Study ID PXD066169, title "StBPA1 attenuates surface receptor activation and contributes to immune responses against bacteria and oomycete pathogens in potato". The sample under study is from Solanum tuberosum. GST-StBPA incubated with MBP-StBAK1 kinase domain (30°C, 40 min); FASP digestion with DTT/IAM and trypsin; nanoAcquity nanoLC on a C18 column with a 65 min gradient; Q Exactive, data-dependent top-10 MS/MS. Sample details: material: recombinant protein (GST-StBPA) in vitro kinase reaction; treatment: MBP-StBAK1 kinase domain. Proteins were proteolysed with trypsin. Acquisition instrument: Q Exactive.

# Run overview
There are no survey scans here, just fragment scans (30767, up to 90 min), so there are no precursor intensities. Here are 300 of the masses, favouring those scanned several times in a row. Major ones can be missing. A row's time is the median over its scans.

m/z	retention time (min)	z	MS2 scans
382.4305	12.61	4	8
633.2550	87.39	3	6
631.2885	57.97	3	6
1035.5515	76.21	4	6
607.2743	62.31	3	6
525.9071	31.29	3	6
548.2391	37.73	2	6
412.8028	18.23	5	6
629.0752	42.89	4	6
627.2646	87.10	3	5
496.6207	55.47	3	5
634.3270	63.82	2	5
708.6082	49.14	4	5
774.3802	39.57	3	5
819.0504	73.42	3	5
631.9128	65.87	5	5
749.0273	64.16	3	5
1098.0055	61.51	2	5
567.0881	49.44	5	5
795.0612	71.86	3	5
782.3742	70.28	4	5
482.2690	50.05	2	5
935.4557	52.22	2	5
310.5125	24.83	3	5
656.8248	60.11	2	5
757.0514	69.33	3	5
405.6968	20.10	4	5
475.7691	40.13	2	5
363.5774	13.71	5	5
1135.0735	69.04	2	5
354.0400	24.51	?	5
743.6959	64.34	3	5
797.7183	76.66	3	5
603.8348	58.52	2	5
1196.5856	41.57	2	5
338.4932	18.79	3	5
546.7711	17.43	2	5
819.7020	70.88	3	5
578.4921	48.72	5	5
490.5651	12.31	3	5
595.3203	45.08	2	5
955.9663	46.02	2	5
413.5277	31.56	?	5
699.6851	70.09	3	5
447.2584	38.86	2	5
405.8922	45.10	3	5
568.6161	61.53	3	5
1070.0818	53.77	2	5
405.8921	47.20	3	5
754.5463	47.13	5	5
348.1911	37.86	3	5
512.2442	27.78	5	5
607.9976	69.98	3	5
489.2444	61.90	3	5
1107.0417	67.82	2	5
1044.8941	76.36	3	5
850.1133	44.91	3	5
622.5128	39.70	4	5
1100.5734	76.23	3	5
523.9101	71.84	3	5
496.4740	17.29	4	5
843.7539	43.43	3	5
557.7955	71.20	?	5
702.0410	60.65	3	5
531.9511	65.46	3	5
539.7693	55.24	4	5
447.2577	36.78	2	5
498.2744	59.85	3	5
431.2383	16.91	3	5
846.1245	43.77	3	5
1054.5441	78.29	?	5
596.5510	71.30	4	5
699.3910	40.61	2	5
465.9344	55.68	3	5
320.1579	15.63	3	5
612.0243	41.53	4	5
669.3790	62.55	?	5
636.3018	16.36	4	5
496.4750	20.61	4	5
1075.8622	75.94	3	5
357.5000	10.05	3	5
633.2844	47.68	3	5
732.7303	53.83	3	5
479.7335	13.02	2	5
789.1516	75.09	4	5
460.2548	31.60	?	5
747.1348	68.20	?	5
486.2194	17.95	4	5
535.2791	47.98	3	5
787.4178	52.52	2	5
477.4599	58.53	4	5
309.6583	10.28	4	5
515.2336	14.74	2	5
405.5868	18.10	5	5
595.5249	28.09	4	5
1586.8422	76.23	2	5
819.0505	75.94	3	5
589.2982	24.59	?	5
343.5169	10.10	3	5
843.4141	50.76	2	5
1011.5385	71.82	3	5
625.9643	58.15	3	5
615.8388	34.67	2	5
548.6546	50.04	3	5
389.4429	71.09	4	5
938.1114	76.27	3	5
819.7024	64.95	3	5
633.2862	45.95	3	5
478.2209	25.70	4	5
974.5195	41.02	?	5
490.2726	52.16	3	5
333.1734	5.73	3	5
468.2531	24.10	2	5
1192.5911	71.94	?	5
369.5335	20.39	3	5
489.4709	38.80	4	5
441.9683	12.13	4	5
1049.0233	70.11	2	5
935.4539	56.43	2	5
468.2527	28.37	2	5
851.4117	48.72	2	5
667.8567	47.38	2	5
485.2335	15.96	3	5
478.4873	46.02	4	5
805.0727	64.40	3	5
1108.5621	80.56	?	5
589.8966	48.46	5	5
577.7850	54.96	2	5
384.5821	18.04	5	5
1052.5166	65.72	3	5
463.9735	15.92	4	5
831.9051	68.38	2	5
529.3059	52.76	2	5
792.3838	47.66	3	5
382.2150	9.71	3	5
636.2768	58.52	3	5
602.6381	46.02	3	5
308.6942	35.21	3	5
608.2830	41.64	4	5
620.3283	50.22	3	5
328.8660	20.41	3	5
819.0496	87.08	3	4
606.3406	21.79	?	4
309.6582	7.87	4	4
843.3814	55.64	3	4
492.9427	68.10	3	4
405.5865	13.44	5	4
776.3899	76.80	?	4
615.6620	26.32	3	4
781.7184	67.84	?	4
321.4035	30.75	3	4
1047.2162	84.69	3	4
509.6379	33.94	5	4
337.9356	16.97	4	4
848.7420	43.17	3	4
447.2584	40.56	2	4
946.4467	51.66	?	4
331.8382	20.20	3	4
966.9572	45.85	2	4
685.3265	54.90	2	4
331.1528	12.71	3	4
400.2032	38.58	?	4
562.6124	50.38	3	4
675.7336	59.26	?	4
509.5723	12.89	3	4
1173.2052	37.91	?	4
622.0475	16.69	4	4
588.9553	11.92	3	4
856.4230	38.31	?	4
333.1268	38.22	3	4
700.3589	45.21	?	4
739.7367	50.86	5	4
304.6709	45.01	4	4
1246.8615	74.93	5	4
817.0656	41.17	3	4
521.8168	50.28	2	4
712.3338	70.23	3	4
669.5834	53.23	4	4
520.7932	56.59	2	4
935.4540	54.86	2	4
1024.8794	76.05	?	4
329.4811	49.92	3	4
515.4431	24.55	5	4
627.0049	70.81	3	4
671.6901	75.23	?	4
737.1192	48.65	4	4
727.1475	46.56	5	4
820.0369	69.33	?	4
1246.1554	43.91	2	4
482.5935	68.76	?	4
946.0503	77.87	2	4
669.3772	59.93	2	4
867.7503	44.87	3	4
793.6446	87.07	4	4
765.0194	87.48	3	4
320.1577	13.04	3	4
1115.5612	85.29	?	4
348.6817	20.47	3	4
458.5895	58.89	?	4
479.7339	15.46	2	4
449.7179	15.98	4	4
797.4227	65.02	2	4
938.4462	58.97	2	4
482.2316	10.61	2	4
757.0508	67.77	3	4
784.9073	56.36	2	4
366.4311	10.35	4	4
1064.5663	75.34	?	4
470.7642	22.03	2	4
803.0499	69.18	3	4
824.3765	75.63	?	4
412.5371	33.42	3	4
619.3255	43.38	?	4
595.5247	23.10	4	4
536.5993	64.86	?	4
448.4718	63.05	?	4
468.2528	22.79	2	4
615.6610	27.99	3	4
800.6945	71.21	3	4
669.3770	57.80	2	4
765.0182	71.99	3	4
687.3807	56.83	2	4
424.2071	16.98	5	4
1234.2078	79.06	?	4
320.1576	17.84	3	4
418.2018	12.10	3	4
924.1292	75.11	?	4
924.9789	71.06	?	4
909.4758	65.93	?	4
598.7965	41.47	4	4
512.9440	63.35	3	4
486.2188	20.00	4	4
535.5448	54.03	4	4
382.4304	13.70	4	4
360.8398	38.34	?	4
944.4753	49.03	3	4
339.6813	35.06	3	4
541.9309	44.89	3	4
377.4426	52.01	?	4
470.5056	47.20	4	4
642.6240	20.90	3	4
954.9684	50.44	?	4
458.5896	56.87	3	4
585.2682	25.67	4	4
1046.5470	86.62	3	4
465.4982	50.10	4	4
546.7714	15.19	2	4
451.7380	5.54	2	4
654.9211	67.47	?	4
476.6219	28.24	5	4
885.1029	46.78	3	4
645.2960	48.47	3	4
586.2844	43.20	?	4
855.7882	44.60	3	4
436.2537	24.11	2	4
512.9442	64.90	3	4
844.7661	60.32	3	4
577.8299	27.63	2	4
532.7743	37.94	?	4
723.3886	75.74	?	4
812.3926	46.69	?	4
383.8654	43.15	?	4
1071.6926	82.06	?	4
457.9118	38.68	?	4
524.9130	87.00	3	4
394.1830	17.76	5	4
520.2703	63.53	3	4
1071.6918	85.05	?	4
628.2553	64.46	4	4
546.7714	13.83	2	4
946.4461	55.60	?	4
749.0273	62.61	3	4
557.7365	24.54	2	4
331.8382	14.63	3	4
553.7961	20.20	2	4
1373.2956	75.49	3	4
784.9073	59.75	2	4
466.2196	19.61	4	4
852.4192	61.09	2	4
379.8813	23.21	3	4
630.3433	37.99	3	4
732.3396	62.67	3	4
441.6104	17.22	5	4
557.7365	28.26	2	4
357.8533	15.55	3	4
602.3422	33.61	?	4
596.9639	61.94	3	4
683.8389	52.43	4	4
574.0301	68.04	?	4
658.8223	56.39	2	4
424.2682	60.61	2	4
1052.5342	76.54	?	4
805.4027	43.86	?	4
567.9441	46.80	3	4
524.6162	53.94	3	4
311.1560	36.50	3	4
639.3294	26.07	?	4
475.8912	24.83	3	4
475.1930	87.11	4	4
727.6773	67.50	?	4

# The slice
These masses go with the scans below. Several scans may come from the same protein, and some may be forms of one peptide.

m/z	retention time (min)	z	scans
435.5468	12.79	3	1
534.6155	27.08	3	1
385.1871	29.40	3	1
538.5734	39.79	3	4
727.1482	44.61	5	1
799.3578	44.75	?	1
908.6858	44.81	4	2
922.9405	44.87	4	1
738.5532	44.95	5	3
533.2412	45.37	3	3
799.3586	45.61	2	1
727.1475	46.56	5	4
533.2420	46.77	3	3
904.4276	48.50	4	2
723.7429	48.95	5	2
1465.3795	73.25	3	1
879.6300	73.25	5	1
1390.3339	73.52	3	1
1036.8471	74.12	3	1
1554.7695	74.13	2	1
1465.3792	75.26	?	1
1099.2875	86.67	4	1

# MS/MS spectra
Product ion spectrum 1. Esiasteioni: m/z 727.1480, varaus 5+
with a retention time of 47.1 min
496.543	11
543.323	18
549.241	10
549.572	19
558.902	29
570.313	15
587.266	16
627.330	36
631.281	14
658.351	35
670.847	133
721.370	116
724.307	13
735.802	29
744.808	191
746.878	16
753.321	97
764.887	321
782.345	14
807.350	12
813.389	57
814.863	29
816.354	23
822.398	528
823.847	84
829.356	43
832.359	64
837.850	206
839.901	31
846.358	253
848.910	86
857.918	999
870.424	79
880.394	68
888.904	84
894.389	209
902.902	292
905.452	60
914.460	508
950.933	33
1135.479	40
Explained peaks: y16^2 857.92, y15^2 822.40, y17^2 914.46, y14^2 764.89, b14^2 902.90, b13^2 846.36, b14-NH3^2 894.39, b13-NH3^2 837.85, b12-NH3^2 744.81, y12^2 670.85, y13^2 721.37, b12^2 753.32, y16-H2O^2 848.91, y8 870.42, y17-H2O^2 905.45, y15-H2O^2 813.39, b9-NH3 1135.48, y11^2 627.33, y6 658.35, b15-NH3^2 950.93, y10^2 570.31, b6-NH3 724.31, int(HHHH) 549.24
Possible peptides:
1. QDFNHVHHHHTDWIIADSTSNIRPDELSGPR | 0.90

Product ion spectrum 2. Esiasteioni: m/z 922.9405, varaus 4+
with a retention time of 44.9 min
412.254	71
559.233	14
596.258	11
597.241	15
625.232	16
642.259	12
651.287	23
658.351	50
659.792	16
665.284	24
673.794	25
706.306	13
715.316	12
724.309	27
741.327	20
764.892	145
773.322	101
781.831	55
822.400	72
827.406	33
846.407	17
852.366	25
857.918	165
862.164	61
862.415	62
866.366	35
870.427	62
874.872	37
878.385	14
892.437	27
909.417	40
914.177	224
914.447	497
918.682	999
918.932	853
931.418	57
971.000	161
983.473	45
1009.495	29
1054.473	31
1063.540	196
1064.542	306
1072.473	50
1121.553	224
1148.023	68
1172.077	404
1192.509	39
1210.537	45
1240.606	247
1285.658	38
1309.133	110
Explained peaks: parent-NH3^4 918.68, parent-NH3^4 iso1 918.93, y21^2 1172.08, y22^2 1240.61, y20^2 1121.55, y16^2 857.92, y18^2 971.00, y14^2 764.89, y23^2 1309.13, b12-NH3^2 773.32, y15^2 822.40, y8 870.43, y29^4 iso1 862.42, y29^4 862.16, b14^2 931.42, b12^2 781.83, y6 658.35, b8 1072.47, y25^3 983.47, b13^2 874.87, y22^3 827.41, y9-NH3 1009.50, b10^2 673.79, b10-NH3^2 665.28, b6 741.33, b5-NH3 625.23, b7 878.39, b5 642.26, b11-H2O^2 715.32, b9-H2O^2 596.26
Possible peptides:
1. QDFNHVHH(cam)HHTDWIIADSTSNIRPDELSGPR | 0.40
2. QDFNHVHHH(cam)HTDWIIADSTSNIRPDELSGPR | 0.20
3. QDFNHVH(cam)HHHTDWIIADSTSNIRPDELSGPR | 0.10
4. QDFNHVHHHH(cam)TDWIIADSTSNIRPDELSGPR | 0.05
The peaks do not settle the modification site.

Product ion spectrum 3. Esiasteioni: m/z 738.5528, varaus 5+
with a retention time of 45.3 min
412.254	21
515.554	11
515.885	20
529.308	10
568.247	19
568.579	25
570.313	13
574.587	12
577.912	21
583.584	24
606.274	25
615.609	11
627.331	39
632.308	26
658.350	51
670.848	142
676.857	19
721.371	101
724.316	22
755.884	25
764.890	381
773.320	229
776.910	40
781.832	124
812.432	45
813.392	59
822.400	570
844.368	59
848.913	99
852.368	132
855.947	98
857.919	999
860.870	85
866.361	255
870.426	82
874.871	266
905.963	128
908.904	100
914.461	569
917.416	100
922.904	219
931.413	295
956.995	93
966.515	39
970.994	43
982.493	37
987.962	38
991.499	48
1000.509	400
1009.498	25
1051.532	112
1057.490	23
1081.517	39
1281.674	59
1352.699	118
Explained peaks: y16^2 857.92, y15^2 822.40, y17^2 914.46, y14^2 764.89, b14^2 931.41, b13^2 874.87, b13-NH3^2 866.36, b12-NH3^2 773.32, b14-NH3^2 922.90, y12^2 670.85, b12^2 781.83, y13^2 721.37, y16-H2O^2 848.91, y8 870.43, y15-H2O^2 813.39, y6 658.35, y18^2 970.99, y11^2 627.33, b15^2 987.96, y9-NH3 1009.50, y14-H2O^2 755.88, b13^3 583.58, b11^2 724.32, y10^2 570.31, y5 529.31
Possible peptides:
1. QDFNH(cam)VHHHHTDWIIADSTSNIRPDELSGPR | 0.05
2. QDFNHVH(cam)HHHTDWIIADSTSNIRPDELSGPR | 0.05
3. QDFNHVHH(cam)HHTDWIIADSTSNIRPDELSGPR | 0.05
4. QDFNHVHHH(cam)HTDWIIADSTSNIRPDELSGPR | 0.05
The peaks do not settle the modification site.

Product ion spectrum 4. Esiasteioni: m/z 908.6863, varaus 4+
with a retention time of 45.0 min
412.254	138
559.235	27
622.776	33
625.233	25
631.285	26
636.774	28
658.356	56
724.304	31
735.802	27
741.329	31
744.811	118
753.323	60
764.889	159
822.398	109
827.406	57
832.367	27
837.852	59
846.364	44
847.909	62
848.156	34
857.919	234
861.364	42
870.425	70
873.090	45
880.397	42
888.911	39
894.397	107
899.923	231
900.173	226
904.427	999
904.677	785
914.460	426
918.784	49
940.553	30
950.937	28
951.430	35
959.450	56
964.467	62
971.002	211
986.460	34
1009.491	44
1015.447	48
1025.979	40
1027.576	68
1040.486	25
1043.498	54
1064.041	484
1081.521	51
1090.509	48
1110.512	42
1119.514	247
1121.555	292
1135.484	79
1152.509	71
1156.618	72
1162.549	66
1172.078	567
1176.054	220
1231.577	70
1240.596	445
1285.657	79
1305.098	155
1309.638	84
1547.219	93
Same neutral mass as scan 1, at another charge, but 2 min earlier. The peaks in common include that scan's b12^2, b13^2, y6, y8, y14^2, y15^2, y16^2 and y17^2.
Explained peaks: parent-NH3^4 904.43, parent-NH3^4 iso1 904.68, y21^2 1172.08, y19^2 1064.04, y22^2 1240.60, y17^2 914.46, y20^2 1121.56, y16^2 857.92, y18^2 971.00, y14^2 764.89, b12-NH3^2 744.81, y15^2 822.40, b14-NH3^2 894.40, b9-NH3 1135.48, b9 1152.51, y8 870.43, y25^3 964.47, y29^4 847.91, b12^2 753.32, b13-NH3^2 837.85, y22^3 827.41, b15^2 959.45, y6 658.36, y24^3 918.78, b8 1015.45, y23^3 873.09, b13^2 846.36, y9-NH3 1009.49, b7-NH3 861.36, b16-NH3^2 986.46, y29^4 iso1 848.16, b6 741.33, b6-NH3 724.30, b10-NH3^2 636.77, b15-NH3^2 950.94, b5-NH3 625.23
Possible peptides:
1. QDFNHVHHHHTDWIIADSTSNIRPDELSGPR | 0.90

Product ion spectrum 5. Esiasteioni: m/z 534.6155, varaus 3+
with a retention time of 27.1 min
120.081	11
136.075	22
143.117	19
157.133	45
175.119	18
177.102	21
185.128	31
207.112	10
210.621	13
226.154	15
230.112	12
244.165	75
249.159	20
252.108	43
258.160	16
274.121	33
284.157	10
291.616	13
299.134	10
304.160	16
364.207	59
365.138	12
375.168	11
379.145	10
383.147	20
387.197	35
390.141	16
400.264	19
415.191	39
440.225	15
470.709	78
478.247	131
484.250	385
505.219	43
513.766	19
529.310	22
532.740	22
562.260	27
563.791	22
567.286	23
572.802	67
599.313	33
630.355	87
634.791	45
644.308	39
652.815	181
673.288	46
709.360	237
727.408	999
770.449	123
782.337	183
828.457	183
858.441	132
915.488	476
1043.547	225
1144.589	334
Explained peaks: y6 727.41, y8 915.49, int(PTER) 484.25, y10 1144.59, y12^2 709.36, y9 1043.55, y7 828.46, y11^2 652.82, y5 630.36, y2 244.17, y10^2 572.80, y6^2 364.21, a2 157.13, y11-NH3^2 644.31, int(TER) 387.20, int(LC(cam)) 274.12, b2 185.13, y10-H2O^2 563.79, y4 529.31, y9-NH3^2 513.77, y3 400.26, int(C(cam)TQ) 390.14, y2-H2O 226.15, int(TQ) 230.11, int(LC(cam)T) 375.17
Possible peptides:
1. ALLC(cam)TQSTPTERPK | 0.99

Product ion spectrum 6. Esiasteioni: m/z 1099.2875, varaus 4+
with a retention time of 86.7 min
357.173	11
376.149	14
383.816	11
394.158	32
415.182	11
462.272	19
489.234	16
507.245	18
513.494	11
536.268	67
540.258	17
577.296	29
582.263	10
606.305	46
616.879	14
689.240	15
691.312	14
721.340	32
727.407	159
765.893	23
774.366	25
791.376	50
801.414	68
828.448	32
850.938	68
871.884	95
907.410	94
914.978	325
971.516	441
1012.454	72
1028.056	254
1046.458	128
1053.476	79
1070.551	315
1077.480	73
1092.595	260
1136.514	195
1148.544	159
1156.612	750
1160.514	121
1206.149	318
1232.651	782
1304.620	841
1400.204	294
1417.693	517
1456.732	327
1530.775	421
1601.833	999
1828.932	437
Explained peaks: y14 1601.83, y11 1304.62, y20^2 1156.61, y12 1417.69, y17^2 971.52, y16 1828.93, y13 1530.78, y25^2 1456.73, y16^2 914.98, y21^2 1206.15, y18^2 1028.06, b10 1148.54, y6 727.41, b8 907.41, y15^2 850.94, y14^2 801.41, b5 606.31, y7 828.45, b6 721.34, b3 394.16, b7-H2O 774.37, y13^2 765.89, b4 507.25, b4-H2O 489.23, b3-H2O 376.15, int(DLQ) 357.17, int(DADL) 415.18
Possible peptides:
1. YETLVDADLQGNYNEEEVEQLIQVALLC(cam)TQSTPTERPK | 0.99

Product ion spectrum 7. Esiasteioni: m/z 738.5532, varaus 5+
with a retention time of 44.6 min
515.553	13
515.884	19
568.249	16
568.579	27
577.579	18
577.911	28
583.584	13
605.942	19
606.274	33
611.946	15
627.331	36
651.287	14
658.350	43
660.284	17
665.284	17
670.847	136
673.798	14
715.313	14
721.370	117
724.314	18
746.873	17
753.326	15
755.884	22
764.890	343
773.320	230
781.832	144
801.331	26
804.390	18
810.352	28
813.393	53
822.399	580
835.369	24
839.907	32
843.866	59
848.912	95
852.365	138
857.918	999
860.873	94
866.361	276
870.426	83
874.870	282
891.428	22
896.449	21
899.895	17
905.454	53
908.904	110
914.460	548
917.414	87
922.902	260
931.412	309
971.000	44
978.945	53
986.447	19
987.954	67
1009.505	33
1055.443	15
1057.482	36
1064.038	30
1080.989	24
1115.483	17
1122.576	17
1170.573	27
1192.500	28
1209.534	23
Explained peaks: y16^2 857.92, y15^2 822.40, y17^2 914.46, y14^2 764.89, b14^2 931.41, b13^2 874.87, b13-NH3^2 866.36, b14-NH3^2 922.90, b12-NH3^2 773.32, b12^2 781.83, y12^2 670.85, y13^2 721.37, y16-H2O^2 848.91, y8 870.43, b15^2 987.95, y17-H2O^2 905.45, y15-H2O^2 813.39, b15-H2O^2 978.95, y18^2 971.00, y6 658.35, y11^2 627.33, y9-NH3 1009.51, y19^2 1064.04, b9-NH3 1192.50, b17^2 1080.99, b9 1209.53, y14-H2O^2 755.88, b11^2 724.31, b10-NH3^2 665.28, y10-NH3 1122.58, b8-NH3 1055.44, b11-H2O^2 715.31, b10^2 673.80, b13^3 583.58
Possible peptides:
1. QDFNH(cam)VHHHHTDWIIADSTSNIRPDELSGPR | 0.10
2. QDFNHVH(cam)HHHTDWIIADSTSNIRPDELSGPR | 0.10
3. QDFNHVHH(cam)HHTDWIIADSTSNIRPDELSGPR | 0.05
4. QDFNHVHHH(cam)HTDWIIADSTSNIRPDELSGPR | 0.05
The peaks do not settle the modification site.

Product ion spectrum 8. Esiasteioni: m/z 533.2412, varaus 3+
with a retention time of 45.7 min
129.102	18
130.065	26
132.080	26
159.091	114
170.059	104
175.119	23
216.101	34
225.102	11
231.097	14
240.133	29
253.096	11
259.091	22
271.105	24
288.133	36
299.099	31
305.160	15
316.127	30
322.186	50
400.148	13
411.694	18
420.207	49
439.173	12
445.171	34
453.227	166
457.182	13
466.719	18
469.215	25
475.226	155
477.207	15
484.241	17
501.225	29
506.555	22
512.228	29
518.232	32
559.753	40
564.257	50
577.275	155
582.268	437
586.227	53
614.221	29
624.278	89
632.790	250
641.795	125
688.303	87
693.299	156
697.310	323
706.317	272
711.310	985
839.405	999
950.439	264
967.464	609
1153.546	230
Explained peaks: y6 839.41, y5 711.31, y7 967.46, y4 582.27, y10-H2O^2 697.31, y10^2 706.32, y7-NH3 950.44, y9-H2O^2 632.79, y8 1153.55, y3 453.23, y5-H2O 693.30, y7-H2O^2 475.23, y8^2 577.28, y9^2 641.80, imm W 159.09, y2 322.19, y4-H2O 564.26, y6^2 420.21, a2 288.13, b3 445.17, b2 316.13, y1 175.12, int(EE) 259.09, y6-NH3^2 411.69, y2-NH3 305.16, int(EE-CO) 231.10
Possible peptides:
1. WEEWQKEEMFR | 0.99

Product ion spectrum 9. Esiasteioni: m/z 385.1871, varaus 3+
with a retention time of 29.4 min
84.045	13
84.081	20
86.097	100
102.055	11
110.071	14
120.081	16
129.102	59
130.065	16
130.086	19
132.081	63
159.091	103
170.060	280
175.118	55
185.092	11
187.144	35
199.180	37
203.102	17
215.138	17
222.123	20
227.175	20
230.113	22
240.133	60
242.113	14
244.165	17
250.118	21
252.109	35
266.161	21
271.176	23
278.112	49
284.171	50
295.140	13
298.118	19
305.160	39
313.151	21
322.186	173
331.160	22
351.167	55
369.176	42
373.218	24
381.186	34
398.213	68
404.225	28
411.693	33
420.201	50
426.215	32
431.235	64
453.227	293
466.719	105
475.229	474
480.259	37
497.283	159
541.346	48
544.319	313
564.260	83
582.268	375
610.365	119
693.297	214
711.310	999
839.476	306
Against scan 8, the neutral mass is about 444.16 Da lighter. The peaks in common include scan 8's y1, y2, y3, y4 and y5.
Explained peaks: y5 711.31, y7-H2O^2 475.23, y4 582.27, y3 453.23, y5-H2O 693.30, y2 322.19, imm W 159.09, y4-H2O 564.26, y1 175.12, b5^2 351.17, y2-NH3 305.16, y6-NH3^2 411.69, b3-NH3 426.22, b3^2 222.12, imm K-NH3 84.08, b2-NH3 298.12, imm F 120.08, imm E-H2O 84.05, imm E 102.06
Possible peptides:
1. WQKEEMFR | 0.99

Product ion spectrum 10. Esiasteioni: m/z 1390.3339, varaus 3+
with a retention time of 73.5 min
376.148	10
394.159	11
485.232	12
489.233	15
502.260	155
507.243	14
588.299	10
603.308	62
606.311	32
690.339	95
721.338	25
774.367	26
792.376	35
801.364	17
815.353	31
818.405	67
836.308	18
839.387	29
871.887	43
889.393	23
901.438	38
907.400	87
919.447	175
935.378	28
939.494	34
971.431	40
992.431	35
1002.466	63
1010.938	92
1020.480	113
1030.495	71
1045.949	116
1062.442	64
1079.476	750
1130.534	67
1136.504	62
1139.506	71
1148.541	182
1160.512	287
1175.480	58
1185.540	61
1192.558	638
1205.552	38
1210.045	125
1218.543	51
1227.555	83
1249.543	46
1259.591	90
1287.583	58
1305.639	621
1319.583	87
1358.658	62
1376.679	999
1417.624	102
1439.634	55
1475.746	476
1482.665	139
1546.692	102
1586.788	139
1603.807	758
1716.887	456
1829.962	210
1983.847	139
Against scan 6, the neutral mass is about 225.14 Da lighter. Recurring here: scan 6's b3, b4, b5, b6, b8 and b10. Moved by the same mass: scan 6's y6 to 502.26 (y4 here), y7 to 603.31 (y5 here), y11 to 1079.48 (y9 here), y12 to 1192.56 (y10 here), y13 to 1305.64 (y11 here).
Explained peaks: y12 1376.68, y14 1603.81, y9 1079.48, y10 1192.56, y11 1305.64, y13 1475.75, y15 1716.89, y16 1829.96, b10 1148.54, y8 919.45, y4 502.26, b17 1983.85, y14-NH3 1586.79, b13 1482.67, b9 1020.48, y6 690.34, b8 907.40, y7 818.41, b10-H2O 1130.53, y9-NH3 1062.44, b9-H2O 1002.47, y12-H2O 1358.66, y5 603.31, y8-H2O 901.44, b7 792.38, b5 606.31, b7-H2O 774.37, b6 721.34, b8-H2O 889.39, y7-NH3 801.36, b4-H2O 489.23, b4 507.24, y4-NH3 485.23, b3 394.16, b5-H2O 588.30, b3-H2O 376.15
Possible peptides:
1. YETLVDADLQGNYNEEEVEQLIQVALLC(cam)TQSTPTER | 0.99

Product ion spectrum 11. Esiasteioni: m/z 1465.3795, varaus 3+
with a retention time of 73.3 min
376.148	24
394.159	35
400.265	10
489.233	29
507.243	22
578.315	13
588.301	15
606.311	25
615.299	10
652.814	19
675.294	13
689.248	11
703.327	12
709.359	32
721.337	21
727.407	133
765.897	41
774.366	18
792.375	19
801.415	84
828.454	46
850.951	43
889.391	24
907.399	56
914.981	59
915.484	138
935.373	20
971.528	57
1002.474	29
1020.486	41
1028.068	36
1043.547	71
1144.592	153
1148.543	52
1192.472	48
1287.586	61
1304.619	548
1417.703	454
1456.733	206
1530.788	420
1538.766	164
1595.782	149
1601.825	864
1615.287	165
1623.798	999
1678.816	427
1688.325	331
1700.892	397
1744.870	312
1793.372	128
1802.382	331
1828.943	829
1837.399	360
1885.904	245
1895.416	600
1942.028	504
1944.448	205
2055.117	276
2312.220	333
Same neutral mass as scan 6, at another charge, but 13 min earlier. Recurring here: that scan's y14, y14^2, y15^2, y16, y16^2, y17^2, y18^2 and y25^2.
Explained peaks: y28^2 1623.80, y14 1601.83, y16 1828.94, y11 1304.62, y17 1942.03, y12 1417.70, y29-H2O^2 1678.82, y13 1530.79, y15 1700.89, y32^2 1837.40, y20 2312.22, y18 2055.12, y33-H2O^2 1885.90, y25^2 1456.73, y34^2 1944.45, y28-NH3^2 1615.29, y10 1144.59, y8 915.48, y6 727.41, y31-NH3^2 1793.37, y14^2 801.42, y9 1043.55, y11-NH3 1287.59, y16^2 914.98, y17^2 971.53, b8 907.40, b10 1148.54, y7 828.45, y15^2 850.95, b9 1020.49, y13^2 765.90, y18^2 1028.07, b3 394.16, y12^2 709.36, b4-H2O 489.23, b9-H2O 1002.47, b5 606.31, b8-H2O 889.39, b3-H2O 376.15, b4 507.24, b6 721.34, y11^2 652.81, b7 792.38, b7-H2O 774.37, b5-H2O 588.30, a5 578.32, b6-H2O 703.33, y3 400.27
Possible peptides:
1. YETLVDADLQGNYNEEEVEQLIQVALLC(cam)TQSTPTERPK | 0.99

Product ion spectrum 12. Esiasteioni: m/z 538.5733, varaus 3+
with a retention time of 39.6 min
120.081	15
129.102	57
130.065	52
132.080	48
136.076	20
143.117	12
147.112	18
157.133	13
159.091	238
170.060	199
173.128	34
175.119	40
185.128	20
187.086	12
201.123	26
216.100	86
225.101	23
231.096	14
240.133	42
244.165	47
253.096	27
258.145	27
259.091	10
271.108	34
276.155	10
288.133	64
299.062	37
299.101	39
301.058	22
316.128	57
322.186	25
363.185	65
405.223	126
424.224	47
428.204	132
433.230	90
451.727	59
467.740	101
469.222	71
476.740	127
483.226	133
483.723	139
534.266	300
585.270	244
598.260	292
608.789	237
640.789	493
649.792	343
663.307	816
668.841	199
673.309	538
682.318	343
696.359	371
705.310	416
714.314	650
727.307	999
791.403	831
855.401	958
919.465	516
Compared with scan 8, this peptide measures about 16.00 Da heavier. Recurring here: scan 8's b2, y1 and y2. Shifted by that mass, divided by the ion's charge: scan 8's y3 to 469.22, y4 to 598.26, y5 to 727.31, y6 to 855.40, y6^2 to 428.20.
Explained peaks: y5 727.31, y6 855.40, y6-CH4SO 791.40, y5-CH4SO 663.31, y10^2 714.31, y7-CH4SO 919.47, y9-H2O^2 640.79, y10-H2O^2 705.31, y10-CH4SO^2 682.32, y9^2 649.79, y4-CH4SO 534.27, y4 598.26, y8^2 585.27, imm W 159.09, y7-NH3^2 483.72, y7-H2O^2 483.23, y6^2 428.20, y3-CH4SO 405.22, y3 469.22, a2 288.13, b2 316.13, int(KE-H2O) 240.13, y1 175.12, int(KE) 258.15, y2 322.19, imm F 120.08, int(EE-CO) 231.10, int(EE) 259.09
Possible peptides:
1. WEEWQKEEM(ox)FR | 0.99

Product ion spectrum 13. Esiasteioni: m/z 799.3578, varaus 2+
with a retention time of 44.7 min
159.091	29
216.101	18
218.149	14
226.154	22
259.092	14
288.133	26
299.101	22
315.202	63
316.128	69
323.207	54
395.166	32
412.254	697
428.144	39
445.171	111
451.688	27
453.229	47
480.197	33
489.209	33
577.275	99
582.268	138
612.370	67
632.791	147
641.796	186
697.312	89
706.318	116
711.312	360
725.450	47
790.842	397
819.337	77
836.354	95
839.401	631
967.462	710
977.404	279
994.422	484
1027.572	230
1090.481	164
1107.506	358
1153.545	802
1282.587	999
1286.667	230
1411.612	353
Same neutral mass as scan 8, at another charge. Shared peaks include scan 8's y4, y5, y6, y7, y8, y8^2, y9^2 and y10^2.
Explained peaks: y9 1282.59, y8 1153.55, y7 967.46, y6 839.40, parent-NH3^2 790.84, y5 711.31, y9^2 641.80, y9-H2O^2 632.79, y4 582.27, y10^2 706.32, b3 445.17, y8^2 577.28, y10-H2O^2 697.31, b2 316.13, y3 453.23, imm W 159.09, a2 288.13, int(EE) 259.09
Possible peptides:
1. WEEWQKEEMFR | 0.99
Probable co-eluting peptide: QEHPESQTGIEESTNLSLPPKA (3+), giving y2 218.15, y3 315.20, b3 395.17, y4 412.25, y6 612.37, y7 725.45, b7 836.35, b9 994.42, y10 1027.57, b10 1107.51

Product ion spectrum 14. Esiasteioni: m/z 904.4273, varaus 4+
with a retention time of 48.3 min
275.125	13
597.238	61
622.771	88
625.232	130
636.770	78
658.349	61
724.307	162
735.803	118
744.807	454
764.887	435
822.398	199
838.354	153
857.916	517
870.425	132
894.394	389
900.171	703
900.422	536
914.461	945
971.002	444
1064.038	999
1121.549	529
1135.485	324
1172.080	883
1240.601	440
Relative to scan 1, the neutral mass is about 17.02 Da lighter. Recurring here: scan 1's y6, y8, y14^2, y15^2, y16^2 and y17^2. Shifted by that mass, divided by the ion's charge: scan 1's b12^2 to 744.81, b14^2 to 894.39.
Explained peaks: y19^2 1064.04, y17^2 914.46, y21^2 1172.08, parent-NH3^4 900.17, parent-NH3^4 iso1 900.42, y20^2 1121.55, y16^2 857.92, b12^2 744.81, y18^2 971.00, y22^2 1240.60, y14^2 764.89, b14^2 894.39, b9 1135.49, y15^2 822.40, b6 724.31, y8 870.43, b5 625.23, b12-H2O^2 735.80, b10^2 636.77, y6 658.35, a5 597.24, int(HH) 275.13
Possible peptides:
1. (pyro)-QDFNHVHHHHTDWIIADSTSNIRPDELSGPR | 0.90

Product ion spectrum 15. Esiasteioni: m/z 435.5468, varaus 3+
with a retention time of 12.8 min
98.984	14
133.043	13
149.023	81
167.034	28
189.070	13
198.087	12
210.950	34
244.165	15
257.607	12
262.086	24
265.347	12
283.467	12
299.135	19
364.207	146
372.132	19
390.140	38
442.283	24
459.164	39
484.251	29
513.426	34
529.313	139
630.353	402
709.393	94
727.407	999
Against scan 5, the neutral mass is about 297.21 Da lighter. The peaks in common include that scan's y2, y4, y5, y6 and y6^2.
Explained peaks: y6 727.41, y5 630.35, y6^2 364.21, y4 529.31, y6-H2O 709.39, b4-H2O 459.16, b3 390.14, int(PTER) 484.25, b2 262.09, b3-H2O 372.13, y2 244.17, a1 133.04
Possible peptides:
1. C(cam)TQSTPTERPK | 0.99

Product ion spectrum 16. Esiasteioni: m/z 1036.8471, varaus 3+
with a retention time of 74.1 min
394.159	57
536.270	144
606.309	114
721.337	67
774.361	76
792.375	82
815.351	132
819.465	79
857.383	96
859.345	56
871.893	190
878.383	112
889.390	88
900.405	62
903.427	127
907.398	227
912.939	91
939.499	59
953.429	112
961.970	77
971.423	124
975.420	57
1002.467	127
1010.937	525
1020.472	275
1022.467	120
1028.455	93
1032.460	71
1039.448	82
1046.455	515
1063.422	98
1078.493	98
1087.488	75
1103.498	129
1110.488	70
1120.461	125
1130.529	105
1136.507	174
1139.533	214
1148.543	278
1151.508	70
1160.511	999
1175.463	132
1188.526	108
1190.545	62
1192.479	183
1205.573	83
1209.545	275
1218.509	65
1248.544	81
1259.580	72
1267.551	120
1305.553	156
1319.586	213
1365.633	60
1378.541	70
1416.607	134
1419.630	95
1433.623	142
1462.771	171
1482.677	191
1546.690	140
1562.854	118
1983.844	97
Relative to scan 10, the neutral mass is about 1060.46 Da lighter. Shared peaks include scan 10's b5, b6, b7, b8, b9, b10, b13 and b17.
Explained peaks: b10 1148.54, b9 1020.47, b8 907.40, b12 1319.59, b13 1482.68, b9-H2O 1002.47, b5 606.31, b11-NH3 1188.53, b10-H2O 1130.53, b17 1983.84, b8-H2O 889.39, b11 1205.57, b7 792.38, b7-H2O 774.36, b6 721.34, b3 394.16
Possible peptides:
1. YETLVDADLQGNYNEEEVEQLIQVALL | 0.90

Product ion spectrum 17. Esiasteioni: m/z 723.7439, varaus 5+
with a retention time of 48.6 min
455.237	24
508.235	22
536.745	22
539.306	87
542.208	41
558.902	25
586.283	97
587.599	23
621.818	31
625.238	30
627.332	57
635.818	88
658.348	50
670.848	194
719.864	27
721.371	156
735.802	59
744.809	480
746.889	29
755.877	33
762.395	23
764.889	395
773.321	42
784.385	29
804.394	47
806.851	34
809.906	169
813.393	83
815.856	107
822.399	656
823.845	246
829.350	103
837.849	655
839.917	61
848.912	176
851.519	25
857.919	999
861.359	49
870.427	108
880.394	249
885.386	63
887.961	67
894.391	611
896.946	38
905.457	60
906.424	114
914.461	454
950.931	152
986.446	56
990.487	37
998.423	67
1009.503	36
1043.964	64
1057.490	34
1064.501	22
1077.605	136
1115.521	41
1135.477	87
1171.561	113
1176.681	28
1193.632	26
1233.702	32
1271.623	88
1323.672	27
Same neutral mass as scan 14, at another charge and at about the same time. Shared peaks include that scan's b12^2, b14^2, y6, y8, y14^2, y15^2, y16^2 and y17^2.
Explained peaks: y16^2 857.92, y15^2 822.40, b13^2 837.85, b14^2 894.39, b12^2 744.81, y17^2 914.46, y14^2 764.89, y12^2 670.85, y16-H2O^2 848.91, y13^2 721.37, b15^2 950.93, y8 870.43, b9 1135.48, y15-H2O^2 813.39, b8 998.42, b17^2 1043.96, b14-H2O^2 885.39, y17-H2O^2 905.46, b12-H2O^2 735.80, y11^2 627.33, b16^2 986.45, y6 658.35, b7 861.36, y9-NH3 1009.50, y14-H2O^2 755.88, b5 625.24, y12-NH3 1323.67, b13^3 558.90
Possible peptides:
1. (pyro)-QDFNHVHHHHTDWIIADSTSNIRPDELSGPR | 0.99

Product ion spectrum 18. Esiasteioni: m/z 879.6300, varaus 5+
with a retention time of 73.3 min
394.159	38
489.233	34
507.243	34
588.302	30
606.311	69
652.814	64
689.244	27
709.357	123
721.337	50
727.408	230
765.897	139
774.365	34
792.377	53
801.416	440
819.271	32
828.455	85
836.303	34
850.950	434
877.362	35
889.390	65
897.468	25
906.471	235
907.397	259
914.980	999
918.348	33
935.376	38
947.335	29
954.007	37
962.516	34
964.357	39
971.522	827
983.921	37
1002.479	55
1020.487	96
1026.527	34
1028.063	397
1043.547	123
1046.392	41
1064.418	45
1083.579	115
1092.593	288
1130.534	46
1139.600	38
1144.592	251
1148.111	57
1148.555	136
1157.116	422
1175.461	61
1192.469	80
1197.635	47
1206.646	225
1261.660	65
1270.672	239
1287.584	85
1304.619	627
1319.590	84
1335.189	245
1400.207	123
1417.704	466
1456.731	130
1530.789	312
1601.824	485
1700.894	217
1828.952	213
The same neutral mass as scan 11, in a different charge state and at about the same time. The peaks in common include that scan's y14^2, y15, y15^2, y16, y16^2, y17^2, y18^2 and y25^2.
Explained peaks: y16^2 914.98, y17^2 971.52, y11 1304.62, y14 1601.82, y12 1417.70, y14^2 801.42, y15^2 850.95, y18^2 1028.06, y13 1530.79, b8 907.40, y10 1144.59, y23^2 1335.19, y22^2 1270.67, y16-NH3^2 906.47, y6 727.41, y15 1700.89, y16 1828.95, y13^2 765.90, y25^2 1456.73, y9 1043.55, y12^2 709.36, y19-NH3^2 1083.58, b9 1020.49, y11-NH3 1287.58, y7 828.46, b5 606.31, b8-H2O 889.39, y22-H2O^2 1261.66, y11^2 652.81, b9-H2O 1002.48, b7 792.38, b6 721.34, y21-NH3^2 1197.64, b10-H2O 1130.53, b3 394.16, b4-H2O 489.23, b4 507.24, y17-H2O^2 962.52, y9-NH3 1026.53, b7-H2O 774.37, b5-H2O 588.30, y8-H2O 897.47
Possible peptides:
1. YETLVDADLQGNYNEEEVEQLIQVALLC(cam)TQSTPTERPK | 0.99

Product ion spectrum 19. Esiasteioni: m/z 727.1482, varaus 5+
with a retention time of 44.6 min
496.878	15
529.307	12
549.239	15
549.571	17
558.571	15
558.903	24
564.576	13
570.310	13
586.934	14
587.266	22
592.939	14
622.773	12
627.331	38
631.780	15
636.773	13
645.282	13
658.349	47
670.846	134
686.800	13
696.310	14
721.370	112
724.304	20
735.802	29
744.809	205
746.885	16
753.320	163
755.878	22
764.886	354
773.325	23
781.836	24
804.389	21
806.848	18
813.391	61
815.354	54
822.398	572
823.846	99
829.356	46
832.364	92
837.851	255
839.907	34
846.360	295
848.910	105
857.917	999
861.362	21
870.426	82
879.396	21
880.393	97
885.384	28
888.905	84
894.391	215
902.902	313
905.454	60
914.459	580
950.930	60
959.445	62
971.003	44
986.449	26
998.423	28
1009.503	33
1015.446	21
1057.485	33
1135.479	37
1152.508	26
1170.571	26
Same precursor as scan 1, but 2 min earlier. The peaks in common include that scan's y10^2, y11^2, y12^2, y13^2, y14^2, y15^2, y16^2 and y17^2.
Explained peaks: y16^2 857.92, y17^2 914.46, y15^2 822.40, y14^2 764.89, b14^2 902.90, b13^2 846.36, b13-NH3^2 837.85, b14-NH3^2 894.39, b12-NH3^2 744.81, b12^2 753.32, y12^2 670.85, y13^2 721.37, y16-H2O^2 848.91, y8 870.43, b15^2 959.45, y15-H2O^2 813.39, y17-H2O^2 905.45, b15-NH3^2 950.93, y6 658.35, y18^2 971.00, y11^2 627.33, b9-NH3 1135.48, y9-NH3 1009.50, b8-NH3 998.42, b9 1152.51, b16-NH3^2 986.45, y14-H2O^2 755.88, b7-NH3 861.36, b8 1015.45, b6-NH3 724.30, int(HHHH) 549.24, b13^3 564.58, y10^2 570.31, b11-H2O^2 686.80, b10-NH3^2 636.77, b10^2 645.28, y5 529.31
Possible peptides:
1. QDFNHVHHHHTDWIIADSTSNIRPDELSGPR | 0.99

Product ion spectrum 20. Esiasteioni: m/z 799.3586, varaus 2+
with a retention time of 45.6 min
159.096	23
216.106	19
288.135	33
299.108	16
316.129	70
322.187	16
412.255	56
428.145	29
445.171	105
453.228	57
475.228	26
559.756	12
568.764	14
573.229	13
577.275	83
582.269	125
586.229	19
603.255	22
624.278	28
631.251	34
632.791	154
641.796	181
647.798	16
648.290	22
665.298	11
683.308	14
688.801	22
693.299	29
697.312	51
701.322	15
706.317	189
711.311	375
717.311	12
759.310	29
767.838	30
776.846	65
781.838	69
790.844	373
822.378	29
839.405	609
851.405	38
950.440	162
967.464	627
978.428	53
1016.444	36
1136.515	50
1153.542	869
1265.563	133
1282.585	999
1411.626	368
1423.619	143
The same neutral mass as scan 8, at another charge and at about the same time. Shared peaks include scan 8's y4, y5, y6, y7, y8, y8^2, y9^2 and y10^2.
Explained peaks: y9 1282.59, y8 1153.54, y7 967.46, y6 839.41, y5 711.31, parent-NH3^2 790.84, y10 1411.63, y10^2 706.32, y9^2 641.80, y7-NH3 950.44, y9-H2O^2 632.79, y9-NH3 1265.56, y4 582.27, b3 445.17, y8^2 577.28, b2 316.13, y3 453.23, y10-H2O^2 697.31, y8-NH3 1136.52, b7 1016.44, b4 631.25, a2 288.14, y6-NH3 822.38, b5 759.31, y5-H2O 693.30, y7-H2O^2 475.23, a4 603.26, y2 322.19, y8-NH3^2 568.76, int(EEWQ) 573.23
Possible peptides:
1. WEEWQKEEMFR | 0.99

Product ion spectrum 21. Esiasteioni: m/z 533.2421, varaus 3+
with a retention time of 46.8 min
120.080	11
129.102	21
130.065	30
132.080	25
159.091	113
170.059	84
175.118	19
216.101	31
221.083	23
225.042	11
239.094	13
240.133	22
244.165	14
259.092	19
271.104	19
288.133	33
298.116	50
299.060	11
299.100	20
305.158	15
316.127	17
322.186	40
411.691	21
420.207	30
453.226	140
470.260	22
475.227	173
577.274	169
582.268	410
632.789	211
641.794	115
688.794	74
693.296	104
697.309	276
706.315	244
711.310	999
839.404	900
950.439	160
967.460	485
The same neutral mass as scan 20, at another charge. Recurring here: that scan's y3, y4, y5, y6, y7, y8^2, y9^2 and y10^2.
Explained peaks: y5 711.31, y6 839.40, y7 967.46, y4 582.27, y10-H2O^2 697.31, y10^2 706.32, y9-H2O^2 632.79, y7-H2O^2 475.23, y8^2 577.27, y7-NH3 950.44, y3 453.23, y9^2 641.79, imm W 159.09, y5-H2O 693.30, b2-H2O 298.12, y2 322.19, a2 288.13, y6^2 420.21, y6-NH3^2 411.69, int(EE) 259.09, y1 175.12, b2 316.13, y2-NH3 305.16, imm F 120.08
Possible peptides:
1. WEEWQKEEMFR | 0.99

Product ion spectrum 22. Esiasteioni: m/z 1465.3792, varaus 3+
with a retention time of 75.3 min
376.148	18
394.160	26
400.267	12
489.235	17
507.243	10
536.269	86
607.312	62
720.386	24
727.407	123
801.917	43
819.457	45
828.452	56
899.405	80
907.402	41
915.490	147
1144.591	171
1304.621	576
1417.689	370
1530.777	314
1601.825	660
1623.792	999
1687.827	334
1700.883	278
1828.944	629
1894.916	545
Same precursor as scan 11, but 2 min later. Recurring here: scan 11's y10, y11, y12, y13, y14, y15, y16 and y28^2.
Explained peaks: y28^2 1623.79, y14 1601.83, y16 1828.94, y11 1304.62, y33^2 1894.92, y12 1417.69, y29^2 1687.83, y13 1530.78, y15 1700.88, y10 1144.59, y8 915.49, y6 727.41, y7 828.45, b8 907.40, b3 394.16, b3-H2O 376.15, b4-H2O 489.24, y3 400.27, b4 507.24
Possible peptides:
1. YETLVDADLQGNYNEEEVEQLIQVALLC(cam)TQSTPTERPK | 0.90

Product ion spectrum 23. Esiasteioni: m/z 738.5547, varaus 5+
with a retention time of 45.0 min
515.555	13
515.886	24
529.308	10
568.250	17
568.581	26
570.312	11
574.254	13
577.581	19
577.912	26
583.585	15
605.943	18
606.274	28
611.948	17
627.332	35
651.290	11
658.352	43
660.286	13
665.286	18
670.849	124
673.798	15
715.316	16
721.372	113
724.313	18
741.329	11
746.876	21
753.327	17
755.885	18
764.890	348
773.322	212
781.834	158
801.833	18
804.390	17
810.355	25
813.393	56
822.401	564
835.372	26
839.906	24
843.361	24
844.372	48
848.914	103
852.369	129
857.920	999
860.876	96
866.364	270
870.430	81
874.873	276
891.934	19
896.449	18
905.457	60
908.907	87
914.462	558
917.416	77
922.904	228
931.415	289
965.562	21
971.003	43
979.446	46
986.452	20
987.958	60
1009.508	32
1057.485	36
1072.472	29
Explained peaks: y16^2 857.92, y15^2 822.40, y17^2 914.46, y14^2 764.89, b14^2 931.42, b13^2 874.87, b13-NH3^2 866.36, b14-NH3^2 922.90, b12-NH3^2 773.32, b12^2 781.83, y12^2 670.85, y13^2 721.37, y16-H2O^2 848.91, y8 870.43, y17-H2O^2 905.46, b15^2 987.96, y15-H2O^2 813.39, b15-NH3^2 979.45, y6 658.35, y18^2 971.00, y11^2 627.33, y9-NH3 1009.51, b8 1072.47, y14-H2O^2 755.89, b10-NH3^2 665.29, b11^2 724.31, b11-H2O^2 715.32, b10^2 673.80, b13^3 583.59, b6 741.33, y10^2 570.31, y5 529.31
Possible peptides:
1. QDFNHVH(cam)HHHTDWIIADSTSNIRPDELSGPR | 0.20
2. QDFNHVHH(cam)HHTDWIIADSTSNIRPDELSGPR | 0.20
3. QDFNHVHHH(cam)HTDWIIADSTSNIRPDELSGPR | 0.10
4. QDFNHVHHHH(cam)TDWIIADSTSNIRPDELSGPR | 0.10
The peaks do not settle the modification site.

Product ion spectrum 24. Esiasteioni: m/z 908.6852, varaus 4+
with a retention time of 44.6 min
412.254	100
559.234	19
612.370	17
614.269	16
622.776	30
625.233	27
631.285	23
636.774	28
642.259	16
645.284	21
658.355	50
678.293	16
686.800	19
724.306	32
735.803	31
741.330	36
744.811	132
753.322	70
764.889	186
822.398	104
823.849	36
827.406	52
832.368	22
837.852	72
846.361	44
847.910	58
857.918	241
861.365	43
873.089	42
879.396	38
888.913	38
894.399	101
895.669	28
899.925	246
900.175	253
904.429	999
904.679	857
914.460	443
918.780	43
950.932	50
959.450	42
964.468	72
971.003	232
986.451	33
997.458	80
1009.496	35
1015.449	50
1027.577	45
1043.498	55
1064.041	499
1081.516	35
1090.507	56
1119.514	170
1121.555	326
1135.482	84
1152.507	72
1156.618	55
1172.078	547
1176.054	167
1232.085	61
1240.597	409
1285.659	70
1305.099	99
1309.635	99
The same precursor as scan 4 and at about the same time. Recurring here: that scan's y20^2, y21^2, y22^2, y22^3, y23^3, y24^3, y25^3 and y29^4.
Explained peaks: parent-NH3^4 904.43, parent-NH3^4 iso1 904.68, y21^2 1172.08, y19^2 1064.04, y17^2 914.46, y22^2 1240.60, y20^2 1121.56, y16^2 857.92, y18^2 971.00, y14^2 764.89, b12-NH3^2 744.81, y15^2 822.40, b14-NH3^2 894.40, b9-NH3 1135.48, b9 1152.51, b13-NH3^2 837.85, y25^3 964.47, b12^2 753.32, y22-NH3^2 1232.09, y29^4 847.91, y22^3 827.41, y6 658.36, b15-NH3^2 950.93, b8 1015.45, b13^2 846.36, y24^3 918.78, b7-NH3 861.37, b15^2 959.45, y23^3 873.09, b6 741.33, y9-NH3 1009.50, b16-NH3^2 986.45, b6-NH3 724.31, b10-NH3^2 636.77, b5-NH3 625.23, b10^2 645.28, b11-H2O^2 686.80, a5 614.27, b5 642.26
Possible peptides:
1. QDFNHVHHHHTDWIIADSTSNIRPDELSGPR | 0.90

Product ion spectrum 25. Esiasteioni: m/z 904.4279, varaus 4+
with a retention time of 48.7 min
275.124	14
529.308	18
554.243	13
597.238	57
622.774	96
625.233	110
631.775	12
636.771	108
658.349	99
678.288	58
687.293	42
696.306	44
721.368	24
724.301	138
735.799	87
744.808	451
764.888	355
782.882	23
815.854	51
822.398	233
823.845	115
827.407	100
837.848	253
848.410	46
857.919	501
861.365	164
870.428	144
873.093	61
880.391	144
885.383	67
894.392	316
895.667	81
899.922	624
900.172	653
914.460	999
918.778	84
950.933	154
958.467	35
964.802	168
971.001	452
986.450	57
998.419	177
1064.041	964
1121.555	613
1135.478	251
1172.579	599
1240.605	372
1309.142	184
The same neutral mass as scan 17, at another charge and at about the same time. Shared peaks include that scan's b16^2, y6, y8, y13^2, y14^2, y15^2, y16^2 and y17^2.
Explained peaks: y17^2 914.46, y19^2 1064.04, parent-NH3^4 900.17, parent-H2O^4 899.92, y20^2 1121.56, y16^2 857.92, y18^2 971.00, b12^2 744.81, y22^2 1240.61, y14^2 764.89, b14^2 894.39, b13^2 837.85, b9 1135.48, y15^2 822.40, y23^2 1309.14, b8 998.42, b7 861.37, b15^2 950.93, y8 870.43, b6 724.30, b5 625.23, b10^2 636.77, y22^3 827.41, y6 658.35, b12-H2O^2 735.80, y24^3 918.78, b14-H2O^2 885.38, y23^3 873.09, b11-H2O^2 678.29, a5 597.24, b16^2 986.45, b17^3 696.31, b11^2 687.29, y13^2 721.37, y5 529.31, int(HH) 275.12
Possible peptides:
1. (pyro)-QDFNHVHHHHTDWIIADSTSNIRPDELSGPR | 0.99

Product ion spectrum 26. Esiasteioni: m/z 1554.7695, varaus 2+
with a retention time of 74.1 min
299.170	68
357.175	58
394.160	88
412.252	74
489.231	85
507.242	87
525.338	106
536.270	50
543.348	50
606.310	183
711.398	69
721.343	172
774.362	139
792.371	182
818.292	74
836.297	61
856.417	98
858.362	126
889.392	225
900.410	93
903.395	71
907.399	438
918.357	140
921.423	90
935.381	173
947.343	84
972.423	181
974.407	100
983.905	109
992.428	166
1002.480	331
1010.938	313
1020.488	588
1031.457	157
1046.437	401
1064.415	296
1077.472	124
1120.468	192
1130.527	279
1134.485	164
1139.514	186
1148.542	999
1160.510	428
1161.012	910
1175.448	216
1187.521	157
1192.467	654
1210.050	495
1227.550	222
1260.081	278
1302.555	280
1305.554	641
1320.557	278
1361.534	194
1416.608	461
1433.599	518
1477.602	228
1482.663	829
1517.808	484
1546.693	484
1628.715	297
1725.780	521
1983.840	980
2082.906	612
The same neutral mass as scan 16, in a different charge state and at about the same time. Recurring here: that scan's b5, b6, b7, b8, b9, b10, b13 and b17.
Explained peaks: b10 1148.54, b17 1983.84, b13 1482.66, b18 2082.91, b9 1020.49, b8 907.40, b9-H2O 1002.48, b10-H2O 1130.53, b8-H2O 889.39, b5 606.31, b7 792.37, b6 721.34, b7-H2O 774.36, b3 394.16, b4 507.24, b4-H2O 489.23, int(IQVA) 412.25, int(LQG) 299.17, int(DLQ) 357.18, y5 543.35
Possible peptides:
1. YETLVDADLQGNYNEEEVEQLIQVALL | 0.99

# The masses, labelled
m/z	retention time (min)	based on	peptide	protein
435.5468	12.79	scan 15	C(cam)TQSTPTERPK	SERK3A
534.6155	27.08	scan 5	ALLC(cam)TQSTPTERPK	SERK3A
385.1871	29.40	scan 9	WQKEEMFR	SERK3A
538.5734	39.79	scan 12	WEEWQKEEM(ox)FR	SERK3A
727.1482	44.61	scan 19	QDFNHVHHHHTDWIIADSTSNIRPDELSGPR	SERK3A
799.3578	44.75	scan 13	WEEWQKEEMFR	SERK3A
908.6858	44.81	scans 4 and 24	QDFNHVHHHHTDWIIADSTSNIRPDELSGPR	SERK3A
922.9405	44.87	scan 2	QDFNHVHH(cam)HHTDWIIADSTSNIRPDELSGPR (only a guess)	SERK3A, if the peptide is right
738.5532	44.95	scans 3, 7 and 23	QDFNHVH(cam)HHHTDWIIADSTSNIRPDELSGPR (only a guess)	SERK3A, if the peptide is right
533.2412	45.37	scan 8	WEEWQKEEMFR	SERK3A
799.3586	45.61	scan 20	WEEWQKEEMFR	SERK3A
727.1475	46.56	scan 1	QDFNHVHHHHTDWIIADSTSNIRPDELSGPR	SERK3A
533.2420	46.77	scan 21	WEEWQKEEMFR	SERK3A
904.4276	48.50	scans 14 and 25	(pyro)-QDFNHVHHHHTDWIIADSTSNIRPDELSGPR	SERK3A
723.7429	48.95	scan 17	(pyro)-QDFNHVHHHHTDWIIADSTSNIRPDELSGPR	SERK3A
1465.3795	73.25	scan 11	YETLVDADLQGNYNEEEVEQLIQVALLC(cam)TQSTPTERPK	SERK3A
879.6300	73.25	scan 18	YETLVDADLQGNYNEEEVEQLIQVALLC(cam)TQSTPTERPK	SERK3A
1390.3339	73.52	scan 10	YETLVDADLQGNYNEEEVEQLIQVALLC(cam)TQSTPTER	SERK3A
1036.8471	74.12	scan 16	YETLVDADLQGNYNEEEVEQLIQVALL	SERK3A
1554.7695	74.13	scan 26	YETLVDADLQGNYNEEEVEQLIQVALL	SERK3A
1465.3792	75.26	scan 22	YETLVDADLQGNYNEEEVEQLIQVALLC(cam)TQSTPTERPK	SERK3A
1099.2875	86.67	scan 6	YETLVDADLQGNYNEEEVEQLIQVALLC(cam)TQSTPTERPK	SERK3A

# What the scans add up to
- Scans 1, 4, 5, 6, 8, 9, 10, 11, 12, 13, 14, 15, 16, 17, 18, 19, 20, 21, 22, 24, 25 and 26: 8 peptides of non-specific serine/threonine protein kinase (SERK3A, A0A060IW76). These scans cover residues 520-557 and 574-615 of its 615 residues. Scans 2, 3, 7 and 23 may belong here too.